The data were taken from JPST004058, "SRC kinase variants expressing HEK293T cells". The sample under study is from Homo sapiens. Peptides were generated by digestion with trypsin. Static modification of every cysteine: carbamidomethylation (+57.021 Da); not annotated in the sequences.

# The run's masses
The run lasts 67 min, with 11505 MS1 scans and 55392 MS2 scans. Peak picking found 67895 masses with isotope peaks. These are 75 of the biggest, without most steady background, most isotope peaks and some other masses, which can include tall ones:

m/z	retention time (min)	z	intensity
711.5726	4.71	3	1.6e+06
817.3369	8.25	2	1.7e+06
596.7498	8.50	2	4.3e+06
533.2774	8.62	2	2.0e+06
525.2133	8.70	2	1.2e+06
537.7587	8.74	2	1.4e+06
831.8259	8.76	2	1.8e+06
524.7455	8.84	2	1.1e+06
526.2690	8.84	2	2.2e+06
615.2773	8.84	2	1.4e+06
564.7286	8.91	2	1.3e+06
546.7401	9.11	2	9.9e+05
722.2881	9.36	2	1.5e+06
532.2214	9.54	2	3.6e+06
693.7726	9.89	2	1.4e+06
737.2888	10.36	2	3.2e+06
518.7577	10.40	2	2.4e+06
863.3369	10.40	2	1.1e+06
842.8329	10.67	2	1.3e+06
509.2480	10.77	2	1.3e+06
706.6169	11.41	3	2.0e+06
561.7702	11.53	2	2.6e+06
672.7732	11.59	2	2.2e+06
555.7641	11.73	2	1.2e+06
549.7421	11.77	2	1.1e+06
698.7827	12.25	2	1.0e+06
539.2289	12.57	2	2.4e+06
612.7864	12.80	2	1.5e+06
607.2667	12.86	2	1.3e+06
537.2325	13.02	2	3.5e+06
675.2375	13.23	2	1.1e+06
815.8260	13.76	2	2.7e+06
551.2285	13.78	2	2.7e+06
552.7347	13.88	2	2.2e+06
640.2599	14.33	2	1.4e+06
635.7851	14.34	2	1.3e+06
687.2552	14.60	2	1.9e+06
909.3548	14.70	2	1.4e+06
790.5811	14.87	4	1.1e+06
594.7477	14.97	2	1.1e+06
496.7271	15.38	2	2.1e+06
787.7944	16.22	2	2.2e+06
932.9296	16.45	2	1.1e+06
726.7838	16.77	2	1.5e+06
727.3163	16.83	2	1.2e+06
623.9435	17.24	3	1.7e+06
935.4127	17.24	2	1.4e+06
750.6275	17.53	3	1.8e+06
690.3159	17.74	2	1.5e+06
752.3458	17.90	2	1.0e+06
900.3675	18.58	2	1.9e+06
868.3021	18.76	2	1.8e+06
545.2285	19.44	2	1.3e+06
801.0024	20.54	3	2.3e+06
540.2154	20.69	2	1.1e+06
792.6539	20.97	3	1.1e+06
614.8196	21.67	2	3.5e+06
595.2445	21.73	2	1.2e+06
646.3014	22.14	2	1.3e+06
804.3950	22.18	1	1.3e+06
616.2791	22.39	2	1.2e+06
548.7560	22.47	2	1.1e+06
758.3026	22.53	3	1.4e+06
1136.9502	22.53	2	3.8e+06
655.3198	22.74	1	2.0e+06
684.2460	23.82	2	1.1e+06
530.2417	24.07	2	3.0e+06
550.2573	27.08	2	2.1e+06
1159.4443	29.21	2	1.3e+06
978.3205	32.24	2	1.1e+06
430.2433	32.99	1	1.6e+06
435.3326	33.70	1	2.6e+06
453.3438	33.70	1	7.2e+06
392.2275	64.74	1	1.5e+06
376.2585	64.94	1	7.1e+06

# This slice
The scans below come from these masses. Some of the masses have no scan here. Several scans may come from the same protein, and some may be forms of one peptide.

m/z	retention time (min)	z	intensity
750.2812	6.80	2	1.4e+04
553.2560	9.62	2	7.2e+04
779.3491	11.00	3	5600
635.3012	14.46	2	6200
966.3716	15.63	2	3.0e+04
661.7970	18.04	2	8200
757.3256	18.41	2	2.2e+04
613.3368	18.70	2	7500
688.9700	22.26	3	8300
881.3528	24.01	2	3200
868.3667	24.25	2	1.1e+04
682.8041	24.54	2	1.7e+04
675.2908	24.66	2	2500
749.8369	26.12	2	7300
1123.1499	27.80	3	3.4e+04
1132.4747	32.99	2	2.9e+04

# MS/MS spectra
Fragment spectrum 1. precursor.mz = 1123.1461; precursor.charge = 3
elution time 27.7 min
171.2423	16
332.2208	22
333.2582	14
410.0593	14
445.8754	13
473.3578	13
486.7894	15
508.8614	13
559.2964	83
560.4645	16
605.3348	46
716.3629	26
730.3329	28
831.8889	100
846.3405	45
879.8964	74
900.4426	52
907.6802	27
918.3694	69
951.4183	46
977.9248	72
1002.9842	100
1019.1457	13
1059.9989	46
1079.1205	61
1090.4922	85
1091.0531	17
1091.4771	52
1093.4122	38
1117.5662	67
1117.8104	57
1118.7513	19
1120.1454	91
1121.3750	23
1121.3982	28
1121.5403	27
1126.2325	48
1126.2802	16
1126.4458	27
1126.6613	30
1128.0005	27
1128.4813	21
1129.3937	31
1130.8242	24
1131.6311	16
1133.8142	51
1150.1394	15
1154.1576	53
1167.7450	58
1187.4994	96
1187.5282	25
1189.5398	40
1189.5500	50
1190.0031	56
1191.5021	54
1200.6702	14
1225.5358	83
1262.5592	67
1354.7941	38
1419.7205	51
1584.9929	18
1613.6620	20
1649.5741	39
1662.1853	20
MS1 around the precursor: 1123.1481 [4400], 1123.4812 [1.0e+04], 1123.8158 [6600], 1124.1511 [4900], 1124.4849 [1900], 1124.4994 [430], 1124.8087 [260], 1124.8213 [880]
Call: REESPMDVDQPS(+79.97)PSAQDTQSIASDGTPQGEK
Assignment confidence: very weak, 20%
Not ruled out: REESPMDVDQPSPSAQDTQSIAS(+79.97)DGTPQGEK (very weak, 20%); REESPMDVDQPSPSAQDTQS(+79.97)IASDGTPQGEK (very weak, 10%)
The fragments leave the site open.
Source protein: E3 ubiquitin-protein ligase HUWE1 (HUWE1, Q7Z6Z7), if the peptide is right
Fragment ions (first sequence):
171.2423	16 = unassigned
332.2208	22 = unassigned
333.2582	14 = unassigned
410.0593	14 = unassigned
445.8754	13 = unassigned
473.3578	13 = unassigned
486.7894	15 = unassigned
508.8614	13 = unassigned
559.2964	83 = unassigned
560.4645	16 = unassigned
605.3348	46 = unassigned
716.3629	26 = y7
730.3329	28 = b6
831.8889	100 = unassigned
846.3405	45 = unassigned
879.8964	74 = unassigned
900.4426	52 = unassigned
907.6802	27 = unassigned
918.3694	69 = unassigned
951.4183	46 = unassigned
977.9248	72 = unassigned
1002.9842	100 = unassigned
1019.1457	13 = unassigned
1059.9989	46 = unassigned
1079.1205	61 = unassigned
1090.4922	85 = p-H3PO4+++
1091.0531	17 = unassigned
1091.4771	52 = unassigned
1093.4122	38 = unassigned
1117.5662	67 = unassigned
1117.8104	57 = unassigned
1118.7513	19 = unassigned
1120.1454	91 = unassigned
1121.3750	23 = unassigned
1121.3982	28 = unassigned
1121.5403	27 = unassigned
1126.2325	48 = unassigned
1126.2802	16 = unassigned
1126.4458	27 = unassigned
1126.6613	30 = unassigned
1128.0005	27 = unassigned
1128.4813	21 = unassigned
1129.3937	31 = unassigned
1130.8242	24 = unassigned
1131.6311	16 = unassigned
1133.8142	51 = unassigned
1150.1394	15 = unassigned
1154.1576	53 = unassigned
1167.7450	58 = unassigned
1187.4994	96 = b10
1187.5282	25 = unassigned
1189.5398	40 = unassigned
1189.5500	50 = y12
1190.0031	56 = b21++
1191.5021	54 = unassigned
1200.6702	14 = unassigned
1225.5358	83 = b22++
1262.5592	67 = unassigned
1354.7941	38 = unassigned
1419.7205	51 = unassigned
1584.9929	18 = unassigned
1613.6620	20 = unassigned
1649.5741	39 = unassigned
1662.1853	20 = unassigned

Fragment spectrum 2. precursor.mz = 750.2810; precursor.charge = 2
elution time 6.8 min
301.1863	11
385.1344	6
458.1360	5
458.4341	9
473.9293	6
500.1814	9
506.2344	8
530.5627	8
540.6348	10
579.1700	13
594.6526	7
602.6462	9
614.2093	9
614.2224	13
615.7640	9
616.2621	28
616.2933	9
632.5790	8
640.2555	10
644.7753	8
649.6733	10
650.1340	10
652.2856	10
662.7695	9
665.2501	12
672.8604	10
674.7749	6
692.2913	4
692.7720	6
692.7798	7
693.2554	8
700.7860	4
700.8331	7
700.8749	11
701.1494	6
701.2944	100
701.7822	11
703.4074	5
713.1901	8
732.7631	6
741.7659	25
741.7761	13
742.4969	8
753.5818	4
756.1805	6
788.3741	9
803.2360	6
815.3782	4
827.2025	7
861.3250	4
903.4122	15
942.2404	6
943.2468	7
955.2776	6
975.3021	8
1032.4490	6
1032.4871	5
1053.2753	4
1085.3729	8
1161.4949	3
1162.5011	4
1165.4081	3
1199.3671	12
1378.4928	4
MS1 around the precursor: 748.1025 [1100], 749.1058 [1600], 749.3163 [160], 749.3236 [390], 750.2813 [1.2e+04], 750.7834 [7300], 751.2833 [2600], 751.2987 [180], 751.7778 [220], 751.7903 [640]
Call: NGS(+79.97)EEDDDEKPGK
Assignment confidence: very strong, 99%
Source protein: Ubinuclein-2 (UBN2, Q6ZU65)
Fragment ions:
301.1863	11 = y3
385.1344	6 = unassigned
458.1360	5 = unassigned
458.4341	9 = unassigned
473.9293	6 = unassigned
500.1814	9 = unassigned
506.2344	8 = unassigned
530.5627	8 = unassigned
540.6348	10 = unassigned
579.1700	13 = unassigned
594.6526	7 = unassigned
602.6462	9 = unassigned
614.2093	9 = b6-H3PO4
614.2224	13 = unassigned
615.7640	9 = y11-H3PO4++
616.2621	28 = unassigned
616.2933	9 = unassigned
632.5790	8 = unassigned
640.2555	10 = unassigned
644.7753	8 = unassigned
649.6733	10 = unassigned
650.1340	10 = unassigned
652.2856	10 = unassigned
662.7695	9 = unassigned
665.2501	12 = unassigned
672.8604	10 = unassigned
674.7749	6 = unassigned
692.2913	4 = unassigned
692.7720	6 = unassigned
692.7798	7 = unassigned
693.2554	8 = y12++
700.7860	4 = unassigned
700.8331	7 = unassigned
700.8749	11 = unassigned
701.1494	6 = unassigned
701.2944	100 = p-H3PO4++
701.7822	11 = unassigned
703.4074	5 = unassigned
713.1901	8 = unassigned
732.7631	6 = unassigned
741.7659	25 = p-NH3++
741.7761	13 = unassigned
742.4969	8 = unassigned
753.5818	4 = unassigned
756.1805	6 = unassigned
788.3741	9 = y7
803.2360	6 = unassigned
815.3782	4 = unassigned
827.2025	7 = b7
861.3250	4 = unassigned
903.4122	15 = y8
942.2404	6 = b8
943.2468	7 = b8 M+1
955.2776	6 = unassigned
975.3021	8 = unassigned
1032.4490	6 = y9
1032.4871	5 = unassigned
1053.2753	4 = b9-H2O
1085.3729	8 = unassigned
1161.4949	3 = y10
1162.5011	4 = y10 M+1
1165.4081	3 = unassigned
1199.3671	12 = b10
1378.4928	4 = unassigned

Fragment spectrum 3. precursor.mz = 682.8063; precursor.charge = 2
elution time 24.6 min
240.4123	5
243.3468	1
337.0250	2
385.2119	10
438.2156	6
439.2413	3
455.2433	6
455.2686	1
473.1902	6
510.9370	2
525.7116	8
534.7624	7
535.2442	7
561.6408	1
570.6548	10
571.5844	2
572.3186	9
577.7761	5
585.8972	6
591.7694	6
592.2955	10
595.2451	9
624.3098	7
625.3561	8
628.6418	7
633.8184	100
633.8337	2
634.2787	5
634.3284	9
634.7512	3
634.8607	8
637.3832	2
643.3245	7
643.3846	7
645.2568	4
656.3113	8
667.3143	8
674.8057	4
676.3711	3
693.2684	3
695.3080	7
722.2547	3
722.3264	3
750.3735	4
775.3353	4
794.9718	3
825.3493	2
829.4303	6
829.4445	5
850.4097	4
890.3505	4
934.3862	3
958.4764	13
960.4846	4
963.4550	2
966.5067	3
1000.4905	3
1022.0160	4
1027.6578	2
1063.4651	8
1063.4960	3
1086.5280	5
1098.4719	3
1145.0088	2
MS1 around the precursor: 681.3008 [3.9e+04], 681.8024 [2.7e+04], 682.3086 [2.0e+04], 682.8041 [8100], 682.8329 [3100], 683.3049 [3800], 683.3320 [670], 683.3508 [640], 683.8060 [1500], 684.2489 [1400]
Call: T(+79.97)PQEWAPQTAR
Assignment confidence: very strong, 99%
Source protein: Torsin-1A-interacting protein 1 (TOR1AIP1, Q5JTV8)
Fragment ions:
240.4123	5 = unassigned
243.3468	1 = unassigned
337.0250	2 = unassigned
385.2119	10 = unassigned
438.2156	6 = unassigned
439.2413	3 = unassigned
455.2433	6 = unassigned
455.2686	1 = unassigned
473.1902	6 = unassigned
510.9370	2 = unassigned
525.7116	8 = unassigned
534.7624	7 = y9-H2O++
535.2442	7 = unassigned
561.6408	1 = unassigned
570.6548	10 = unassigned
571.5844	2 = unassigned
572.3186	9 = y5
577.7761	5 = unassigned
585.8972	6 = unassigned
591.7694	6 = unassigned
592.2955	10 = y10++
595.2451	9 = unassigned
624.3098	7 = unassigned
625.3561	8 = unassigned
628.6418	7 = unassigned
633.8184	100 = p-H3PO4++
633.8337	2 = unassigned
634.2787	5 = unassigned
634.3284	9 = unassigned
634.7512	3 = unassigned
634.8607	8 = unassigned
637.3832	2 = unassigned
643.3245	7 = unassigned
643.3846	7 = unassigned
645.2568	4 = unassigned
656.3113	8 = unassigned
667.3143	8 = unassigned
674.8057	4 = unassigned
676.3711	3 = unassigned
693.2684	3 = unassigned
695.3080	7 = b6-H3PO4
722.2547	3 = b5
722.3264	3 = unassigned
750.3735	4 = unassigned
775.3353	4 = unassigned
794.9718	3 = unassigned
825.3493	2 = unassigned
829.4303	6 = y7
829.4445	5 = unassigned
850.4097	4 = unassigned
890.3505	4 = b7
934.3862	3 = unassigned
958.4764	13 = y8
960.4846	4 = unassigned
963.4550	2 = unassigned
966.5067	3 = unassigned
1000.4905	3 = unassigned
1022.0160	4 = unassigned
1027.6578	2 = unassigned
1063.4651	8 = unassigned
1063.4960	3 = unassigned
1086.5280	5 = y9
1098.4719	3 = unassigned
1145.0088	2 = unassigned

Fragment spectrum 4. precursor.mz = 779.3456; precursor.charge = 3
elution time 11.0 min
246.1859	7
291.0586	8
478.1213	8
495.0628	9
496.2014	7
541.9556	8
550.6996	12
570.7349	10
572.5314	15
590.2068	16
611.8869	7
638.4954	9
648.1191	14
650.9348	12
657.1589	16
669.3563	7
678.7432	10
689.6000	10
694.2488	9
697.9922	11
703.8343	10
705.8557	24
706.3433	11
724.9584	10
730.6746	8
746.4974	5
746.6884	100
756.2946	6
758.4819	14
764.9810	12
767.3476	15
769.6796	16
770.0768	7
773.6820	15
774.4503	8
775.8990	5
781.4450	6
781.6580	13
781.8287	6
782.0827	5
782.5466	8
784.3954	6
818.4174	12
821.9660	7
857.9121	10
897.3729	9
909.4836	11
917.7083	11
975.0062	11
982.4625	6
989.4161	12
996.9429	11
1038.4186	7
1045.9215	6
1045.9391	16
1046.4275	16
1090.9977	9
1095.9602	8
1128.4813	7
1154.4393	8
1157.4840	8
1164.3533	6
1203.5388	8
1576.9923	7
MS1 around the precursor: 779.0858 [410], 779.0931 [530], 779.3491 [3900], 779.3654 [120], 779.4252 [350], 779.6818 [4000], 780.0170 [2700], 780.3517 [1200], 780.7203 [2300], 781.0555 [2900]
Call: RGSQNS(+79.97)SEHRPPASSTSEDVK
Assignment confidence: very weak, 20%
Not ruled out: RGS(+79.97)QNSSEHRPPASSTSEDVK (very weak, 20%); RGSQNSS(+79.97)EHRPPASSTSEDVK (very weak, 10%)
The fragments leave the site open.
Source protein: Zinc finger protein 609 (ZNF609, O15014), if the peptide is right
Fragment ions (first sequence):
246.1859	7 = y2
291.0586	8 = unassigned
478.1213	8 = unassigned
495.0628	9 = unassigned
496.2014	7 = unassigned
541.9556	8 = unassigned
550.6996	12 = unassigned
570.7349	10 = unassigned
572.5314	15 = unassigned
590.2068	16 = unassigned
611.8869	7 = unassigned
638.4954	9 = unassigned
648.1191	14 = unassigned
650.9348	12 = unassigned
657.1589	16 = unassigned
669.3563	7 = unassigned
678.7432	10 = unassigned
689.6000	10 = unassigned
694.2488	9 = unassigned
697.9922	11 = unassigned
703.8343	10 = unassigned
705.8557	24 = y13++
706.3433	11 = unassigned
724.9584	10 = unassigned
730.6746	8 = unassigned
746.4974	5 = unassigned
746.6884	100 = p-H3PO4+++
756.2946	6 = unassigned
758.4819	14 = unassigned
764.9810	12 = unassigned
767.3476	15 = unassigned
769.6796	16 = unassigned
770.0768	7 = unassigned
773.6820	15 = p-NH3+++
774.4503	8 = unassigned
775.8990	5 = unassigned
781.4450	6 = unassigned
781.6580	13 = unassigned
781.8287	6 = unassigned
782.0827	5 = unassigned
782.5466	8 = unassigned
784.3954	6 = unassigned
818.4174	12 = unassigned
821.9660	7 = unassigned
857.9121	10 = unassigned
897.3729	9 = y16++
909.4836	11 = unassigned
917.7083	11 = unassigned
975.0062	11 = unassigned
982.4625	6 = unassigned
989.4161	12 = unassigned
996.9429	11 = b19-H3PO4++
1038.4186	7 = unassigned
1045.9215	6 = b19++
1045.9391	16 = unassigned
1046.4275	16 = unassigned
1090.9977	9 = unassigned
1095.9602	8 = unassigned
1128.4813	7 = unassigned
1154.4393	8 = unassigned
1157.4840	8 = unassigned
1164.3533	6 = unassigned
1203.5388	8 = unassigned
1576.9923	7 = unassigned

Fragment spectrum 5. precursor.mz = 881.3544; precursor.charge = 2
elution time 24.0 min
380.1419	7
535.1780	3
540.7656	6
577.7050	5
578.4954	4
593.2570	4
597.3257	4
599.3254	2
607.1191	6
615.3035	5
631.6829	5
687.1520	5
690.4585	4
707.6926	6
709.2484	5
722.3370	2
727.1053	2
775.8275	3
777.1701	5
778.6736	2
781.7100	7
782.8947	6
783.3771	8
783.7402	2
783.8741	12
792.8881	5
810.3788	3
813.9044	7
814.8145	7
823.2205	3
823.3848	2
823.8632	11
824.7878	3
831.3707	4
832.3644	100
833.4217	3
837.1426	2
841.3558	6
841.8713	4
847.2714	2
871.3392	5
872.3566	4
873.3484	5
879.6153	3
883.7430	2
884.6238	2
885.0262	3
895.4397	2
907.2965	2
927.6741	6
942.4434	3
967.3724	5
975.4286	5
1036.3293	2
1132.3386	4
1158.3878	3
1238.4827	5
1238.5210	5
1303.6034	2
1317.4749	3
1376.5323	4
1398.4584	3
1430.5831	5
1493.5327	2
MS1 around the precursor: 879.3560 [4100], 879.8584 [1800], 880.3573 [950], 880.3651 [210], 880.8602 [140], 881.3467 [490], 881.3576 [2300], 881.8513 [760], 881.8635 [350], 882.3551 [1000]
Call: RLSS(+79.97)S(+79.97)ESEESYLSK
Assignment confidence: weak, 45%
Not ruled out: RLS(+79.97)SS(+79.97)ESEESYLSK (very weak, 35%); RLS(+79.97)S(+79.97)SESEESYLSK (very weak, 10%)
The fragments leave the site open.
Source protein: Remodeling and spacing factor 1 (RSF1, Q96T23)
Fragment ions (first sequence):
380.1419	7 = unassigned
535.1780	3 = unassigned
540.7656	6 = unassigned
577.7050	5 = unassigned
578.4954	4 = unassigned
593.2570	4 = unassigned
597.3257	4 = y5
599.3254	2 = unassigned
607.1191	6 = unassigned
615.3035	5 = unassigned
631.6829	5 = unassigned
687.1520	5 = unassigned
690.4585	4 = unassigned
707.6926	6 = unassigned
709.2484	5 = unassigned
722.3370	2 = unassigned
727.1053	2 = unassigned
775.8275	3 = unassigned
777.1701	5 = unassigned
778.6736	2 = unassigned
781.7100	7 = unassigned
782.8947	6 = unassigned
783.3771	8 = unassigned
783.7402	2 = unassigned
783.8741	12 = unassigned
792.8881	5 = unassigned
810.3788	3 = unassigned
813.9044	7 = unassigned
814.8145	7 = unassigned
823.2205	3 = unassigned
823.3848	2 = unassigned
823.8632	11 = unassigned
824.7878	3 = unassigned
831.3707	4 = unassigned
832.3644	100 = p-H3PO4++
833.4217	3 = unassigned
837.1426	2 = unassigned
841.3558	6 = unassigned
841.8713	4 = unassigned
847.2714	2 = unassigned
871.3392	5 = unassigned
872.3566	4 = unassigned
873.3484	5 = unassigned
879.6153	3 = unassigned
883.7430	2 = unassigned
884.6238	2 = unassigned
885.0262	3 = unassigned
895.4397	2 = unassigned
907.2965	2 = b7
927.6741	6 = unassigned
942.4434	3 = y8
967.3724	5 = unassigned
975.4286	5 = unassigned
1036.3293	2 = unassigned
1132.3386	4 = unassigned
1158.3878	3 = unassigned
1238.4827	5 = y10
1238.5210	5 = unassigned
1303.6034	2 = unassigned
1317.4749	3 = unassigned
1376.5323	4 = unassigned
1398.4584	3 = b11-NH3
1430.5831	5 = b12-H3PO4
1493.5327	2 = unassigned

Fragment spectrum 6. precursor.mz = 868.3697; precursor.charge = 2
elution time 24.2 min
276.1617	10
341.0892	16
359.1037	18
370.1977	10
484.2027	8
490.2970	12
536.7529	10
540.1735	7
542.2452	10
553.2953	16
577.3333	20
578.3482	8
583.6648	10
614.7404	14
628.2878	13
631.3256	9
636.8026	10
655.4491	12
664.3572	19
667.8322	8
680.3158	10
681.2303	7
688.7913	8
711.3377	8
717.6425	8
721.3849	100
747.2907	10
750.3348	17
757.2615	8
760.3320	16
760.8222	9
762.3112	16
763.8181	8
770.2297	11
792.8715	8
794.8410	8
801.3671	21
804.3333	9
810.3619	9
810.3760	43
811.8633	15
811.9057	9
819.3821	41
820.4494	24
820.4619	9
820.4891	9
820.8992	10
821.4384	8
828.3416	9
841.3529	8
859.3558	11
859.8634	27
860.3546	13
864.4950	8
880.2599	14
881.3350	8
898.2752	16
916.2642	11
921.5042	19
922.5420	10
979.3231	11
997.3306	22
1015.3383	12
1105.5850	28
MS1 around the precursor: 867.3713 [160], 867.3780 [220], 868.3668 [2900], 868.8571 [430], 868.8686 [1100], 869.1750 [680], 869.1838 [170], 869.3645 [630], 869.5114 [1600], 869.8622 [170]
Call: ESCSS(+79.97)PSTVGSSLTTR
Assignment confidence: strong, 90%
Not ruled out: ESCS(+79.97)SPSTVGSSLTTR (very weak, 5%)
The fragments leave the site open.
Source protein: BRCA2-interacting transcriptional repressor EMSY (EMSY, Q7Z589)
Fragment ions (first sequence):
276.1617	10 = y2
341.0892	16 = unassigned
359.1037	18 = b3-H2O
370.1977	10 = unassigned
484.2027	8 = unassigned
490.2970	12 = y4
536.7529	10 = unassigned
540.1735	7 = unassigned
542.2452	10 = unassigned
553.2953	16 = y11++
577.3333	20 = y5
578.3482	8 = unassigned
583.6648	10 = unassigned
614.7404	14 = unassigned
628.2878	13 = y12-NH3++
631.3256	9 = y13-H3PO4++
636.8026	10 = y12++
655.4491	12 = unassigned
664.3572	19 = y6
667.8322	8 = unassigned
680.3158	10 = y13++
681.2303	7 = unassigned
688.7913	8 = unassigned
711.3377	8 = y14-H3PO4++
717.6425	8 = unassigned
721.3849	100 = y7
747.2907	10 = unassigned
750.3348	17 = unassigned
757.2615	8 = unassigned
760.3320	16 = y14++
760.8222	9 = unassigned
762.3112	16 = unassigned
763.8181	8 = unassigned
770.2297	11 = unassigned
792.8715	8 = unassigned
794.8410	8 = y15-H2O++
801.3671	21 = unassigned
804.3333	9 = unassigned
810.3619	9 = unassigned
810.3760	43 = unassigned
811.8633	15 = unassigned
811.9057	9 = unassigned
819.3821	41 = p-H3PO4++
820.4494	24 = y8
820.4619	9 = unassigned
820.4891	9 = unassigned
820.8992	10 = unassigned
821.4384	8 = unassigned
828.3416	9 = unassigned
841.3529	8 = unassigned
859.3558	11 = p-H2O++
859.8634	27 = p-NH3++
860.3546	13 = unassigned
864.4950	8 = unassigned
880.2599	14 = unassigned
881.3350	8 = unassigned
898.2752	16 = b8-H2O
916.2642	11 = b8
921.5042	19 = y9
922.5420	10 = unassigned
979.3231	11 = unassigned
997.3306	22 = b9-H2O
1015.3383	12 = b9
1105.5850	28 = y11

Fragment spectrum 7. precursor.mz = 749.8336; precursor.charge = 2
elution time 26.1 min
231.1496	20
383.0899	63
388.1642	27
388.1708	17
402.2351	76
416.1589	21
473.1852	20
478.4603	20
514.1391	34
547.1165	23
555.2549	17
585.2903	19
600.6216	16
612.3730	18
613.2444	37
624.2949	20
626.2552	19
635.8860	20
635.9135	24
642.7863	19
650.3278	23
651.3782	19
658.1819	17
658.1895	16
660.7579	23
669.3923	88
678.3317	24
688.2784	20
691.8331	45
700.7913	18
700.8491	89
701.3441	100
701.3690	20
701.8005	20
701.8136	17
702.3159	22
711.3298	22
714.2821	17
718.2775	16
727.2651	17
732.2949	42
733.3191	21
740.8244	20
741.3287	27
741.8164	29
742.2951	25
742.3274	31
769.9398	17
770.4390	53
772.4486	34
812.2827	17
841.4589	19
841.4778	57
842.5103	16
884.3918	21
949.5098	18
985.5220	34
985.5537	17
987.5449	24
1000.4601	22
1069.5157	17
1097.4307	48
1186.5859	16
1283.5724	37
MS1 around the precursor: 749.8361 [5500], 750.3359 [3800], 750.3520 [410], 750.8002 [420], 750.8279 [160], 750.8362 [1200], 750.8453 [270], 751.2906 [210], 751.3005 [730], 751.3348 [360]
Call: TNS(+79.97)MGSATGPLPGTK
Assignment confidence: strong, 90%
Not ruled out: T(+79.97)NSMGSATGPLPGTK (very weak, 10%)
The fragments leave the site open.
Source protein: Zinc finger protein 609 (ZNF609, O15014)
Fragment ions (first sequence):
231.1496	20 = unassigned
383.0899	63 = b3
388.1642	27 = unassigned
388.1708	17 = unassigned
402.2351	76 = y4
416.1589	21 = b4-H3PO4
473.1852	20 = b5-H3PO4
478.4603	20 = unassigned
514.1391	34 = b4
547.1165	23 = unassigned
555.2549	17 = unassigned
585.2903	19 = unassigned
600.6216	16 = unassigned
612.3730	18 = y6
613.2444	37 = unassigned
624.2949	20 = unassigned
626.2552	19 = unassigned
635.8860	20 = unassigned
635.9135	24 = unassigned
642.7863	19 = unassigned
650.3278	23 = y14-H3PO4++
651.3782	19 = y7-H2O
658.1819	17 = unassigned
658.1895	16 = b6
660.7579	23 = unassigned
669.3923	88 = y7
678.3317	24 = unassigned
688.2784	20 = unassigned
691.8331	45 = unassigned
700.7913	18 = unassigned
700.8491	89 = p-H3PO4++
701.3441	100 = unassigned
701.3690	20 = unassigned
701.8005	20 = unassigned
701.8136	17 = unassigned
702.3159	22 = unassigned
711.3298	22 = unassigned
714.2821	17 = unassigned
718.2775	16 = unassigned
727.2651	17 = unassigned
732.2949	42 = b8-H3PO4
733.3191	21 = unassigned
740.8244	20 = p-H2O++
741.3287	27 = p-NH3++
741.8164	29 = unassigned
742.2951	25 = unassigned
742.3274	31 = unassigned
769.9398	17 = unassigned
770.4390	53 = y8
772.4486	34 = unassigned
812.2827	17 = unassigned
841.4589	19 = unassigned
841.4778	57 = y9
842.5103	16 = unassigned
884.3918	21 = unassigned
949.5098	18 = unassigned
985.5220	34 = y11
985.5537	17 = unassigned
987.5449	24 = unassigned
1000.4601	22 = unassigned
1069.5157	17 = unassigned
1097.4307	48 = b11
1186.5859	16 = unassigned
1283.5724	37 = y13

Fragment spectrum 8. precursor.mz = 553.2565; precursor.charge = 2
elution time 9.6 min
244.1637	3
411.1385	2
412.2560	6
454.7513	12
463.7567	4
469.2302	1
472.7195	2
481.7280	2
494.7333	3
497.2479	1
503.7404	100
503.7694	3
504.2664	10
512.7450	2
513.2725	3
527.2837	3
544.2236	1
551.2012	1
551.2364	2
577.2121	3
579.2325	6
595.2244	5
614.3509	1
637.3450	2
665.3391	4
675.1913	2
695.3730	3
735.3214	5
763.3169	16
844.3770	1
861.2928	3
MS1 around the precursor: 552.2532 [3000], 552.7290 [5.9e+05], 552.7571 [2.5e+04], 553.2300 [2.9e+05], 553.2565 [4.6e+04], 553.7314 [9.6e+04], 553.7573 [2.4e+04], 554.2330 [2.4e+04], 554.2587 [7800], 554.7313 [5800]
Call: SRS(+79.97)PAPPADK
Assignment confidence: weak, 60%
Not ruled out: S(+79.97)RSPAPPADK (very weak, 30%)
The fragments leave the site open.
Source protein: Nuclear receptor corepressor 2 (NCOR2, Q9Y618)
Fragment ions (first sequence):
244.1637	3 = unassigned
411.1385	2 = b3
412.2560	6 = unassigned
454.7513	12 = unassigned
463.7567	4 = unassigned
469.2302	1 = unassigned
472.7195	2 = unassigned
481.7280	2 = unassigned
494.7333	3 = unassigned
497.2479	1 = unassigned
503.7404	100 = unassigned
503.7694	3 = unassigned
504.2664	10 = p-H3PO4++
512.7450	2 = unassigned
513.2725	3 = unassigned
527.2837	3 = y5
544.2236	1 = unassigned
551.2012	1 = unassigned
551.2364	2 = a5
577.2121	3 = unassigned
579.2325	6 = b5
595.2244	5 = unassigned
614.3509	1 = unassigned
637.3450	2 = unassigned
665.3391	4 = unassigned
675.1913	2 = unassigned
695.3730	3 = y7
735.3214	5 = unassigned
763.3169	16 = unassigned
844.3770	1 = b8
861.2928	3 = unassigned

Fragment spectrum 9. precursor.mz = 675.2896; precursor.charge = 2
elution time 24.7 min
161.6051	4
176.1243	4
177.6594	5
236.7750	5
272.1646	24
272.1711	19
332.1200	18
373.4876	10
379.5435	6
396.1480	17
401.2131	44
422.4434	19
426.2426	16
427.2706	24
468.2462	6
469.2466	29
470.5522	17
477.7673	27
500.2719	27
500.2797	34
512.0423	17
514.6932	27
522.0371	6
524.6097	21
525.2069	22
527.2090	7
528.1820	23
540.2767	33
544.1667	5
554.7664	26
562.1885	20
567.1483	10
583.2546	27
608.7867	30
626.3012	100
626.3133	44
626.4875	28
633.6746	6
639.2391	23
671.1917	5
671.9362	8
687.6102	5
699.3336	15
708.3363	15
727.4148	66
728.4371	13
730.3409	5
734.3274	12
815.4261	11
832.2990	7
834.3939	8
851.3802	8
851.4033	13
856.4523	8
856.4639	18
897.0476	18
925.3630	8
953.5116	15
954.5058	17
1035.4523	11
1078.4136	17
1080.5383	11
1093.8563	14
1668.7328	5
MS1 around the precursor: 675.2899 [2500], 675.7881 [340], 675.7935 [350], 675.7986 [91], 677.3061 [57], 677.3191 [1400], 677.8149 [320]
Call: DGS(+79.97)GPEGGIVEPR
Assignment confidence: very strong, 99%
Source protein: Zinc finger CCHC domain-containing protein 2 (ZCCHC2, Q9C0B9)
Fragment ions:
161.6051	4 = unassigned
176.1243	4 = unassigned
177.6594	5 = unassigned
236.7750	5 = unassigned
272.1646	24 = unassigned
272.1711	19 = y2
332.1200	18 = unassigned
373.4876	10 = unassigned
379.5435	6 = unassigned
396.1480	17 = b5-H3PO4
401.2131	44 = y3
422.4434	19 = unassigned
426.2426	16 = unassigned
427.2706	24 = unassigned
468.2462	6 = y9-H2O++
469.2466	29 = unassigned
470.5522	17 = unassigned
477.7673	27 = unassigned
500.2719	27 = unassigned
500.2797	34 = y4
512.0423	17 = unassigned
514.6932	27 = unassigned
522.0371	6 = unassigned
524.6097	21 = unassigned
525.2069	22 = unassigned
527.2090	7 = unassigned
528.1820	23 = unassigned
540.2767	33 = y11-H3PO4++
544.1667	5 = unassigned
554.7664	26 = unassigned
562.1885	20 = unassigned
567.1483	10 = unassigned
583.2546	27 = unassigned
608.7867	30 = unassigned
626.3012	100 = p-H3PO4++
626.3133	44 = unassigned
626.4875	28 = unassigned
633.6746	6 = unassigned
639.2391	23 = b8-H3PO4
671.1917	5 = unassigned
671.9362	8 = unassigned
687.6102	5 = unassigned
699.3336	15 = unassigned
708.3363	15 = unassigned
727.4148	66 = y7
728.4371	13 = unassigned
730.3409	5 = unassigned
734.3274	12 = unassigned
815.4261	11 = unassigned
832.2990	7 = b9-H2O
834.3939	8 = unassigned
851.3802	8 = b10-H3PO4
851.4033	13 = unassigned
856.4523	8 = y8
856.4639	18 = unassigned
897.0476	18 = unassigned
925.3630	8 = unassigned
953.5116	15 = y9
954.5058	17 = unassigned
1035.4523	11 = unassigned
1078.4136	17 = b11
1080.5383	11 = unassigned
1093.8563	14 = unassigned
1668.7328	5 = unassigned

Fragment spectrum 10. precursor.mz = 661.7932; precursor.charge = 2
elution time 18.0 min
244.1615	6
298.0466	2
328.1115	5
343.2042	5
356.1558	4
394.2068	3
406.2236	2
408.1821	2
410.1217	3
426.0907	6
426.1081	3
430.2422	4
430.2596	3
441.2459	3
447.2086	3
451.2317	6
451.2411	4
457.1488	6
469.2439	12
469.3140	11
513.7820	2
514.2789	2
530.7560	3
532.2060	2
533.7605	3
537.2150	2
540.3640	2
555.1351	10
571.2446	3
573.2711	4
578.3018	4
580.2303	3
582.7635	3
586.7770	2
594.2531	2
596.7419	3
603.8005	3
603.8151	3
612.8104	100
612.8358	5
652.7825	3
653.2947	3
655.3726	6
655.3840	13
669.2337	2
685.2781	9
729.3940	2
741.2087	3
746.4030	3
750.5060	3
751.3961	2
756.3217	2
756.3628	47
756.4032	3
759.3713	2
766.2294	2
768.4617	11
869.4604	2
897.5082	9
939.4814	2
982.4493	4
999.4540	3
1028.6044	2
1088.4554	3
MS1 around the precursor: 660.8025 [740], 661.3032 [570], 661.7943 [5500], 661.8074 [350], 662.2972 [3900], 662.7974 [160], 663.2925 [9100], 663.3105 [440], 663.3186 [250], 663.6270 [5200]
Call: GTQS(+79.97)IPNDSPAR
Assignment confidence: strong, 90%
Source protein: Coordinator of PRMT5 and differentiation stimulator (COPRS, Q9NQ92)
Fragment ions:
244.1615	6 = unassigned
298.0466	2 = unassigned
328.1115	5 = unassigned
343.2042	5 = y3
356.1558	4 = b4-H3PO4
394.2068	3 = unassigned
406.2236	2 = unassigned
408.1821	2 = unassigned
410.1217	3 = unassigned
426.0907	6 = unassigned
426.1081	3 = unassigned
430.2422	4 = y4
430.2596	3 = unassigned
441.2459	3 = unassigned
447.2086	3 = unassigned
451.2317	6 = unassigned
451.2411	4 = unassigned
457.1488	6 = unassigned
469.2439	12 = b5-H3PO4
469.3140	11 = unassigned
513.7820	2 = unassigned
514.2789	2 = unassigned
530.7560	3 = unassigned
532.2060	2 = unassigned
533.7605	3 = y10-H3PO4++
537.2150	2 = unassigned
540.3640	2 = unassigned
555.1351	10 = unassigned
571.2446	3 = unassigned
573.2711	4 = unassigned
578.3018	4 = unassigned
580.2303	3 = unassigned
582.7635	3 = y10++
586.7770	2 = unassigned
594.2531	2 = unassigned
596.7419	3 = unassigned
603.8005	3 = unassigned
603.8151	3 = unassigned
612.8104	100 = p-H3PO4++
612.8358	5 = unassigned
652.7825	3 = p-H2O++
653.2947	3 = unassigned
655.3726	6 = unassigned
655.3840	13 = unassigned
669.2337	2 = unassigned
685.2781	9 = unassigned
729.3940	2 = unassigned
741.2087	3 = unassigned
746.4030	3 = unassigned
750.5060	3 = unassigned
751.3961	2 = unassigned
756.3217	2 = unassigned
756.3628	47 = y7
756.4032	3 = unassigned
759.3713	2 = unassigned
766.2294	2 = unassigned
768.4617	11 = unassigned
869.4604	2 = y8
897.5082	9 = unassigned
939.4814	2 = unassigned
982.4493	4 = unassigned
999.4540	3 = unassigned
1028.6044	2 = unassigned
1088.4554	3 = unassigned

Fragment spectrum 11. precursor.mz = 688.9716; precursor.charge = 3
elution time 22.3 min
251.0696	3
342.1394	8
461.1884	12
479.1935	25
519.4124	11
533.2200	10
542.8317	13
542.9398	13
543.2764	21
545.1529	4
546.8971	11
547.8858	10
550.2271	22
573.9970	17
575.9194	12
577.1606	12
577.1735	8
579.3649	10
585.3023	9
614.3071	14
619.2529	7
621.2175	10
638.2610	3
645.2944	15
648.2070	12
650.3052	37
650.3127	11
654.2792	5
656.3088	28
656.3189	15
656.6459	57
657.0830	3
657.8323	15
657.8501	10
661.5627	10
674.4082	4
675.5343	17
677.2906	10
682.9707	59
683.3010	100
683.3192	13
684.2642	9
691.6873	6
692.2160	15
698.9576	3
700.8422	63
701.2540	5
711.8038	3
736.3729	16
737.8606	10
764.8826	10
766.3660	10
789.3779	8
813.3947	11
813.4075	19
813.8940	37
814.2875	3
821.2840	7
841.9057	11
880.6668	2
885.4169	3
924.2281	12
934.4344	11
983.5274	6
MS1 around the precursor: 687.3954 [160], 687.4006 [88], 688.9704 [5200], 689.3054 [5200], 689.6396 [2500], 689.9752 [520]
Call: QS(+79.97)SGPGASSGTSGDHGELVVR
Assignment confidence: weak, 60%
Not ruled out: QSS(+79.97)GPGASSGTSGDHGELVVR (very weak, 25%)
The fragments leave the site open.
Source protein: a variant or close relative of Elongation factor 1-delta (EEF1D, P29692)
Fragment ions (first sequence):
251.0696	3 = unassigned
342.1394	8 = b4-H3PO4
461.1884	12 = unassigned
479.1935	25 = unassigned
519.4124	11 = unassigned
533.2200	10 = unassigned
542.8317	13 = unassigned
542.9398	13 = unassigned
543.2764	21 = unassigned
545.1529	4 = unassigned
546.8971	11 = unassigned
547.8858	10 = unassigned
550.2271	22 = unassigned
573.9970	17 = unassigned
575.9194	12 = unassigned
577.1606	12 = b6-NH3
577.1735	8 = unassigned
579.3649	10 = unassigned
585.3023	9 = y11++
614.3071	14 = unassigned
619.2529	7 = unassigned
621.2175	10 = unassigned
638.2610	3 = unassigned
645.2944	15 = unassigned
648.2070	12 = b7-NH3
650.3052	37 = unassigned
650.3127	11 = unassigned
654.2792	5 = b8-H3PO4
656.3088	28 = p-H3PO4+++
656.3189	15 = unassigned
656.6459	57 = p-H3PO4+++ M+1
657.0830	3 = unassigned
657.8323	15 = unassigned
657.8501	10 = unassigned
661.5627	10 = unassigned
674.4082	4 = unassigned
675.5343	17 = unassigned
677.2906	10 = unassigned
682.9707	59 = p-H2O+++
683.3010	100 = p-NH3+++
683.3192	13 = unassigned
684.2642	9 = unassigned
691.6873	6 = unassigned
692.2160	15 = unassigned
698.9576	3 = unassigned
700.8422	63 = y14++
701.2540	5 = unassigned
711.8038	3 = unassigned
736.3729	16 = y15++
737.8606	10 = unassigned
764.8826	10 = y16++
766.3660	10 = unassigned
789.3779	8 = unassigned
813.3947	11 = y17++
813.4075	19 = unassigned
813.8940	37 = unassigned
814.2875	3 = unassigned
821.2840	7 = b9-H2O
841.9057	11 = y18++
880.6668	2 = unassigned
885.4169	3 = y19++
924.2281	12 = unassigned
934.4344	11 = unassigned
983.5274	6 = unassigned

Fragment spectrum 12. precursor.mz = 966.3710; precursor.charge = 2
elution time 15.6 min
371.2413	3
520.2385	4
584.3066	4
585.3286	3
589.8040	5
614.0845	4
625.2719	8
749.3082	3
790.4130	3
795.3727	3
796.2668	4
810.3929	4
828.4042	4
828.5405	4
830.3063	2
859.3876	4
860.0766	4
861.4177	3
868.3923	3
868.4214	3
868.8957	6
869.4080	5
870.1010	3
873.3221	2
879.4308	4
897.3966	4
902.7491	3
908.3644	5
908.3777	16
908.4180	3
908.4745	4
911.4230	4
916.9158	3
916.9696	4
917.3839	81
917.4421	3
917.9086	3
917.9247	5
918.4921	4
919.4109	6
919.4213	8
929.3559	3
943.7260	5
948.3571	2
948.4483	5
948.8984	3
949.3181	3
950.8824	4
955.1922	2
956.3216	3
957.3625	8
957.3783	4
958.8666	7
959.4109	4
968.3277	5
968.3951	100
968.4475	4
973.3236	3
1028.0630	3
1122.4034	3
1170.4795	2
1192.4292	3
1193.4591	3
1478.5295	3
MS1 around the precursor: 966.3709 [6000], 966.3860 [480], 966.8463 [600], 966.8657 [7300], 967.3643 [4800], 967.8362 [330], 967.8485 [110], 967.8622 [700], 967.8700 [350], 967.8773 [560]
Call: S(+79.97)SARLSQSS(+79.97)QDSS(+79.97)PVR
Assignment confidence: very weak, 10%
Not ruled out: SSARLS(+79.97)QSS(+79.97)QDSS(+79.97)PVR (very weak, 5%); SS(+79.97)ARLSQSS(+79.97)QDSS(+79.97)PVR (very weak, 5%); S(+79.97)S(+79.97)ARLSQSSQDSS(+79.97)PVR (very weak, 5%)
The fragments leave the site open.
Source protein: Histone acetyltransferase KAT7 (KAT7, O95251), if the peptide is right
Fragment ions (first sequence):
371.2413	3 = y3
520.2385	4 = unassigned
584.3066	4 = b6-H3PO4
585.3286	3 = unassigned
589.8040	5 = unassigned
614.0845	4 = unassigned
625.2719	8 = y5
749.3082	3 = unassigned
790.4130	3 = unassigned
795.3727	3 = unassigned
796.2668	4 = unassigned
810.3929	4 = unassigned
828.4042	4 = unassigned
828.5405	4 = unassigned
830.3063	2 = unassigned
859.3876	4 = unassigned
860.0766	4 = unassigned
861.4177	3 = unassigned
868.3923	3 = unassigned
868.4214	3 = unassigned
868.8957	6 = unassigned
869.4080	5 = unassigned
870.1010	3 = unassigned
873.3221	2 = unassigned
879.4308	4 = unassigned
897.3966	4 = b8
902.7491	3 = unassigned
908.3644	5 = unassigned
908.3777	16 = unassigned
908.4180	3 = unassigned
908.4745	4 = unassigned
911.4230	4 = unassigned
916.9158	3 = unassigned
916.9696	4 = unassigned
917.3839	81 = p-H3PO4++
917.4421	3 = unassigned
917.9086	3 = unassigned
917.9247	5 = unassigned
918.4921	4 = unassigned
919.4109	6 = unassigned
919.4213	8 = unassigned
929.3559	3 = unassigned
943.7260	5 = unassigned
948.3571	2 = unassigned
948.4483	5 = unassigned
948.8984	3 = unassigned
949.3181	3 = unassigned
950.8824	4 = unassigned
955.1922	2 = unassigned
956.3216	3 = unassigned
957.3625	8 = p-H2O++
957.3783	4 = unassigned
958.8666	7 = unassigned
959.4109	4 = unassigned
968.3277	5 = unassigned
968.3951	100 = unassigned
968.4475	4 = unassigned
973.3236	3 = unassigned
1028.0630	3 = unassigned
1122.4034	3 = y9
1170.4795	2 = unassigned
1192.4292	3 = b10
1193.4591	3 = unassigned
1478.5295	3 = unassigned

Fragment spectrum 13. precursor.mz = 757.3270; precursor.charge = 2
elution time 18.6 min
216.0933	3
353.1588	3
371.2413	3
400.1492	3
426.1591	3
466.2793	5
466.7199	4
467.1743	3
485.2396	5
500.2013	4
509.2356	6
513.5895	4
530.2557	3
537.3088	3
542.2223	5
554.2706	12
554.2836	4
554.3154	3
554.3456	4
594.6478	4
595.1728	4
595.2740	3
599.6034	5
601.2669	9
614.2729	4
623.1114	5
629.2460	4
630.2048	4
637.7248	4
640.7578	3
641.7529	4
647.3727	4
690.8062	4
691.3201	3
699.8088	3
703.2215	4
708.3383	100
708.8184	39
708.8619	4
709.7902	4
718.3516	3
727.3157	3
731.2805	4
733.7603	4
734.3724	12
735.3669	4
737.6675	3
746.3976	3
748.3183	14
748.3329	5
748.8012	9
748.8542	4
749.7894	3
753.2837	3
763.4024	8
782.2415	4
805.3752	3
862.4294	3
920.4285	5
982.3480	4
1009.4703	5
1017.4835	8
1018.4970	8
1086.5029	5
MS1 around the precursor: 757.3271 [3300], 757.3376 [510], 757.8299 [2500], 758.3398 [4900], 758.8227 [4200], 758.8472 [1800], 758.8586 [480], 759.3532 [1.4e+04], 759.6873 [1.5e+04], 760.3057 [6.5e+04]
Call: RAGAES(+79.97)PTMSVDGR
Assignment confidence: weak, 45%
Not ruled out: RAGAESPTMS(+79.97)VDGR (very weak, 10%); RAGAESPT(+79.97)MSVDGR (very weak, 5%)
The fragments leave the site open.
Source protein: Zinc finger protein 217 (ZNF217, O75362), if the peptide is right
Fragment ions (first sequence):
216.0933	3 = unassigned
353.1588	3 = unassigned
371.2413	3 = unassigned
400.1492	3 = unassigned
426.1591	3 = unassigned
466.2793	5 = unassigned
466.7199	4 = unassigned
467.1743	3 = unassigned
485.2396	5 = b5
500.2013	4 = unassigned
509.2356	6 = unassigned
513.5895	4 = unassigned
530.2557	3 = unassigned
537.3088	3 = unassigned
542.2223	5 = unassigned
554.2706	12 = b6-H3PO4
554.2836	4 = unassigned
554.3154	3 = unassigned
554.3456	4 = unassigned
594.6478	4 = unassigned
595.1728	4 = unassigned
595.2740	3 = unassigned
599.6034	5 = unassigned
601.2669	9 = unassigned
614.2729	4 = unassigned
623.1114	5 = unassigned
629.2460	4 = unassigned
630.2048	4 = unassigned
637.7248	4 = unassigned
640.7578	3 = unassigned
641.7529	4 = b12++
647.3727	4 = unassigned
690.8062	4 = unassigned
691.3201	3 = unassigned
699.8088	3 = unassigned
703.2215	4 = unassigned
708.3383	100 = p-H3PO4++
708.8184	39 = unassigned
708.8619	4 = unassigned
709.7902	4 = unassigned
718.3516	3 = unassigned
727.3157	3 = unassigned
731.2805	4 = b7-H2O
733.7603	4 = unassigned
734.3724	12 = unassigned
735.3669	4 = unassigned
737.6675	3 = unassigned
746.3976	3 = unassigned
748.3183	14 = p-H2O++
748.3329	5 = y7-NH3
748.8012	9 = p-NH3++
748.8542	4 = unassigned
749.7894	3 = unassigned
753.2837	3 = unassigned
763.4024	8 = unassigned
782.2415	4 = unassigned
805.3752	3 = unassigned
862.4294	3 = unassigned
920.4285	5 = unassigned
982.3480	4 = unassigned
1009.4703	5 = unassigned
1017.4835	8 = unassigned
1018.4970	8 = unassigned
1086.5029	5 = unassigned

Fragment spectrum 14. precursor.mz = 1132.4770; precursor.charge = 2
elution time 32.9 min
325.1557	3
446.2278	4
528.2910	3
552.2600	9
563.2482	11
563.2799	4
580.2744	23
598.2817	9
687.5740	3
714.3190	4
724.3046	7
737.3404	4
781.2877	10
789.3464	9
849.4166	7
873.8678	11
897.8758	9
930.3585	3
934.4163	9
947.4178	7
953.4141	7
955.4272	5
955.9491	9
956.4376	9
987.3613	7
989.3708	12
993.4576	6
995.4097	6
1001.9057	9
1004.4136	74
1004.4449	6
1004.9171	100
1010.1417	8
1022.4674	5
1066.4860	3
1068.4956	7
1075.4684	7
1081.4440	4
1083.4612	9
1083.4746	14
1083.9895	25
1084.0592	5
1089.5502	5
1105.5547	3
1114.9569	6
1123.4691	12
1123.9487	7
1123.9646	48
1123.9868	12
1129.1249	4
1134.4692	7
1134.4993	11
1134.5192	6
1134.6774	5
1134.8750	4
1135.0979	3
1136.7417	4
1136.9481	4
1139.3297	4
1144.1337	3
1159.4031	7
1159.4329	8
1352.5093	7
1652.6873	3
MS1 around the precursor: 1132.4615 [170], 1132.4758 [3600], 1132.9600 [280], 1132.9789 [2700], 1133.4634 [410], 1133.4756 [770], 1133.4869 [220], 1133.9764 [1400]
Call: QQPPEPEWIGDGESTS(+79.97)PSDK
Assignment confidence: weak, 60%
Not ruled out: QQPPEPEWIGDGES(+79.97)TSPSDK (very weak, 15%); QQPPEPEWIGDGEST(+79.97)SPSDK (very weak, 10%)
The fragments leave the site open.
Source protein: ATP-binding cassette sub-family F member 1 (ABCF1, Q8NE71)
Fragment ions (first sequence):
325.1557	3 = unassigned
446.2278	4 = y4
528.2910	3 = unassigned
552.2600	9 = unassigned
563.2482	11 = b5-NH3
563.2799	4 = unassigned
580.2744	23 = b5
598.2817	9 = unassigned
687.5740	3 = unassigned
714.3190	4 = unassigned
724.3046	7 = unassigned
737.3404	4 = unassigned
781.2877	10 = unassigned
789.3464	9 = b7-NH3
849.4166	7 = unassigned
873.8678	11 = unassigned
897.8758	9 = unassigned
930.3585	3 = y8
934.4163	9 = unassigned
947.4178	7 = unassigned
953.4141	7 = unassigned
955.4272	5 = y18-H3PO4++
955.9491	9 = unassigned
956.4376	9 = unassigned
987.3613	7 = y9
989.3708	12 = unassigned
993.4576	6 = unassigned
995.4097	6 = y18-H2O++
1001.9057	9 = unassigned
1004.4136	74 = y18++
1004.4449	6 = unassigned
1004.9171	100 = y18++ M+1
1010.1417	8 = unassigned
1022.4674	5 = unassigned
1066.4860	3 = unassigned
1068.4956	7 = unassigned
1075.4684	7 = unassigned
1081.4440	4 = unassigned
1083.4612	9 = unassigned
1083.4746	14 = p-H3PO4++
1083.9895	25 = unassigned
1084.0592	5 = unassigned
1089.5502	5 = unassigned
1105.5547	3 = unassigned
1114.9569	6 = unassigned
1123.4691	12 = p-H2O++
1123.9487	7 = unassigned
1123.9646	48 = p-NH3++
1123.9868	12 = unassigned
1129.1249	4 = unassigned
1134.4692	7 = unassigned
1134.4993	11 = unassigned
1134.5192	6 = unassigned
1134.6774	5 = unassigned
1134.8750	4 = unassigned
1135.0979	3 = unassigned
1136.7417	4 = unassigned
1136.9481	4 = unassigned
1139.3297	4 = unassigned
1144.1337	3 = unassigned
1159.4031	7 = y11
1159.4329	8 = unassigned
1352.5093	7 = unassigned
1652.6873	3 = unassigned

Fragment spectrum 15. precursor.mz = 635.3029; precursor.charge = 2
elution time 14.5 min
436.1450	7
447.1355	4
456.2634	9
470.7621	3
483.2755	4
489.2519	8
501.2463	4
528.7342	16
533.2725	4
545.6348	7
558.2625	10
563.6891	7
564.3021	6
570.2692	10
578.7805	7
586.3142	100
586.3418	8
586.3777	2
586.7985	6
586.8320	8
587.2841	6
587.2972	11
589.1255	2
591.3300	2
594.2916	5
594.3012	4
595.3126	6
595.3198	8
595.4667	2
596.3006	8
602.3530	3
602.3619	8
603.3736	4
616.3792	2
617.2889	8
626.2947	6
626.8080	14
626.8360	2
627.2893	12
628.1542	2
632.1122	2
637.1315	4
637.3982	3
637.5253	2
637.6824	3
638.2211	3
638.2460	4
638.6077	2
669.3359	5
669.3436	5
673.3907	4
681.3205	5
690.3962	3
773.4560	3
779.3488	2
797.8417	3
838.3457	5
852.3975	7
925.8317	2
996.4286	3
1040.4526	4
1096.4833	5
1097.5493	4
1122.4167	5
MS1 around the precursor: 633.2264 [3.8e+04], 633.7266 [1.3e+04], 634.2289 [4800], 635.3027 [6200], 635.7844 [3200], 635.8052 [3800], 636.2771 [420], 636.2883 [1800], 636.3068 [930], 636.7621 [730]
Call: NERTS(+79.97)VAGTVR
Assignment confidence: strong, 95%
Not ruled out: NERT(+79.97)SVAGTVR (very weak, 5%)
The fragments leave the site open.
Source protein: NAD-dependent protein deacetylase sirtuin-1 (SIRT1, Q96EB6)
Fragment ions (first sequence):
436.1450	7 = unassigned
447.1355	4 = unassigned
456.2634	9 = unassigned
470.7621	3 = unassigned
483.2755	4 = unassigned
489.2519	8 = unassigned
501.2463	4 = b4
528.7342	16 = unassigned
533.2725	4 = unassigned
545.6348	7 = unassigned
558.2625	10 = unassigned
563.6891	7 = unassigned
564.3021	6 = unassigned
570.2692	10 = b5-H3PO4
578.7805	7 = unassigned
586.3142	100 = p-H3PO4++
586.3418	8 = unassigned
586.3777	2 = unassigned
586.7985	6 = unassigned
586.8320	8 = unassigned
587.2841	6 = unassigned
587.2972	11 = unassigned
589.1255	2 = unassigned
591.3300	2 = unassigned
594.2916	5 = unassigned
594.3012	4 = unassigned
595.3126	6 = unassigned
595.3198	8 = unassigned
595.4667	2 = unassigned
596.3006	8 = unassigned
602.3530	3 = unassigned
602.3619	8 = y6
603.3736	4 = unassigned
616.3792	2 = unassigned
617.2889	8 = unassigned
626.2947	6 = p-H2O++
626.8080	14 = unassigned
626.8360	2 = unassigned
627.2893	12 = unassigned
628.1542	2 = unassigned
632.1122	2 = unassigned
637.1315	4 = unassigned
637.3982	3 = unassigned
637.5253	2 = unassigned
637.6824	3 = unassigned
638.2211	3 = unassigned
638.2460	4 = unassigned
638.6077	2 = unassigned
669.3359	5 = b6-H3PO4
669.3436	5 = unassigned
673.3907	4 = unassigned
681.3205	5 = unassigned
690.3962	3 = unassigned
773.4560	3 = unassigned
779.3488	2 = unassigned
797.8417	3 = unassigned
838.3457	5 = b7
852.3975	7 = y8-H2O
925.8317	2 = unassigned
996.4286	3 = b9
1040.4526	4 = unassigned
1096.4833	5 = unassigned
1097.5493	4 = unassigned
1122.4167	5 = unassigned

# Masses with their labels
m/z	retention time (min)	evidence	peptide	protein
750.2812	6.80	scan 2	NGS(+79.97)EEDDDEKPGK	UBN2
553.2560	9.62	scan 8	SRS(+79.97)PAPPADK (site uncertain)	NCOR2
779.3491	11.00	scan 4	RGSQNS(+79.97)SEHRPPASSTSEDVK (only a guess)	ZNF609, if the peptide is right
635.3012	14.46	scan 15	NERTS(+79.97)VAGTVR (site uncertain)	SIRT1
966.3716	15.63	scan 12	S(+79.97)SARLSQSS(+79.97)QDSS(+79.97)PVR (only a guess)	KAT7, if the peptide is right
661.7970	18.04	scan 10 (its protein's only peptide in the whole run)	GTQS(+79.97)IPNDSPAR	COPRS (rests on one peptide)
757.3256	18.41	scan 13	RAGAES(+79.97)PTMSVDGR (only a guess)	ZNF217, if the peptide is right
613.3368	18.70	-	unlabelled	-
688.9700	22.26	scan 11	QS(+79.97)SGPGASSGTSGDHGELVVR (site uncertain)	a variant or close relative of EEF1D
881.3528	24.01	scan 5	RLSS(+79.97)S(+79.97)ESEESYLSK (site uncertain)	RSF1
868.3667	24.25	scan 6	ESCSS(+79.97)PSTVGSSLTTR (site uncertain)	EMSY
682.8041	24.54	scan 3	T(+79.97)PQEWAPQTAR	TOR1AIP1
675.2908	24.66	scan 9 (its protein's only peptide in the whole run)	DGS(+79.97)GPEGGIVEPR	ZCCHC2 (rests on one peptide)
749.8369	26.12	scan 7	TNS(+79.97)MGSATGPLPGTK (site uncertain)	ZNF609
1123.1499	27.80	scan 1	REESPMDVDQPS(+79.97)PSAQDTQSIASDGTPQGEK (only a guess)	HUWE1, if the peptide is right
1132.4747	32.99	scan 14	QQPPEPEWIGDGESTS(+79.97)PSDK (site uncertain)	ABCF1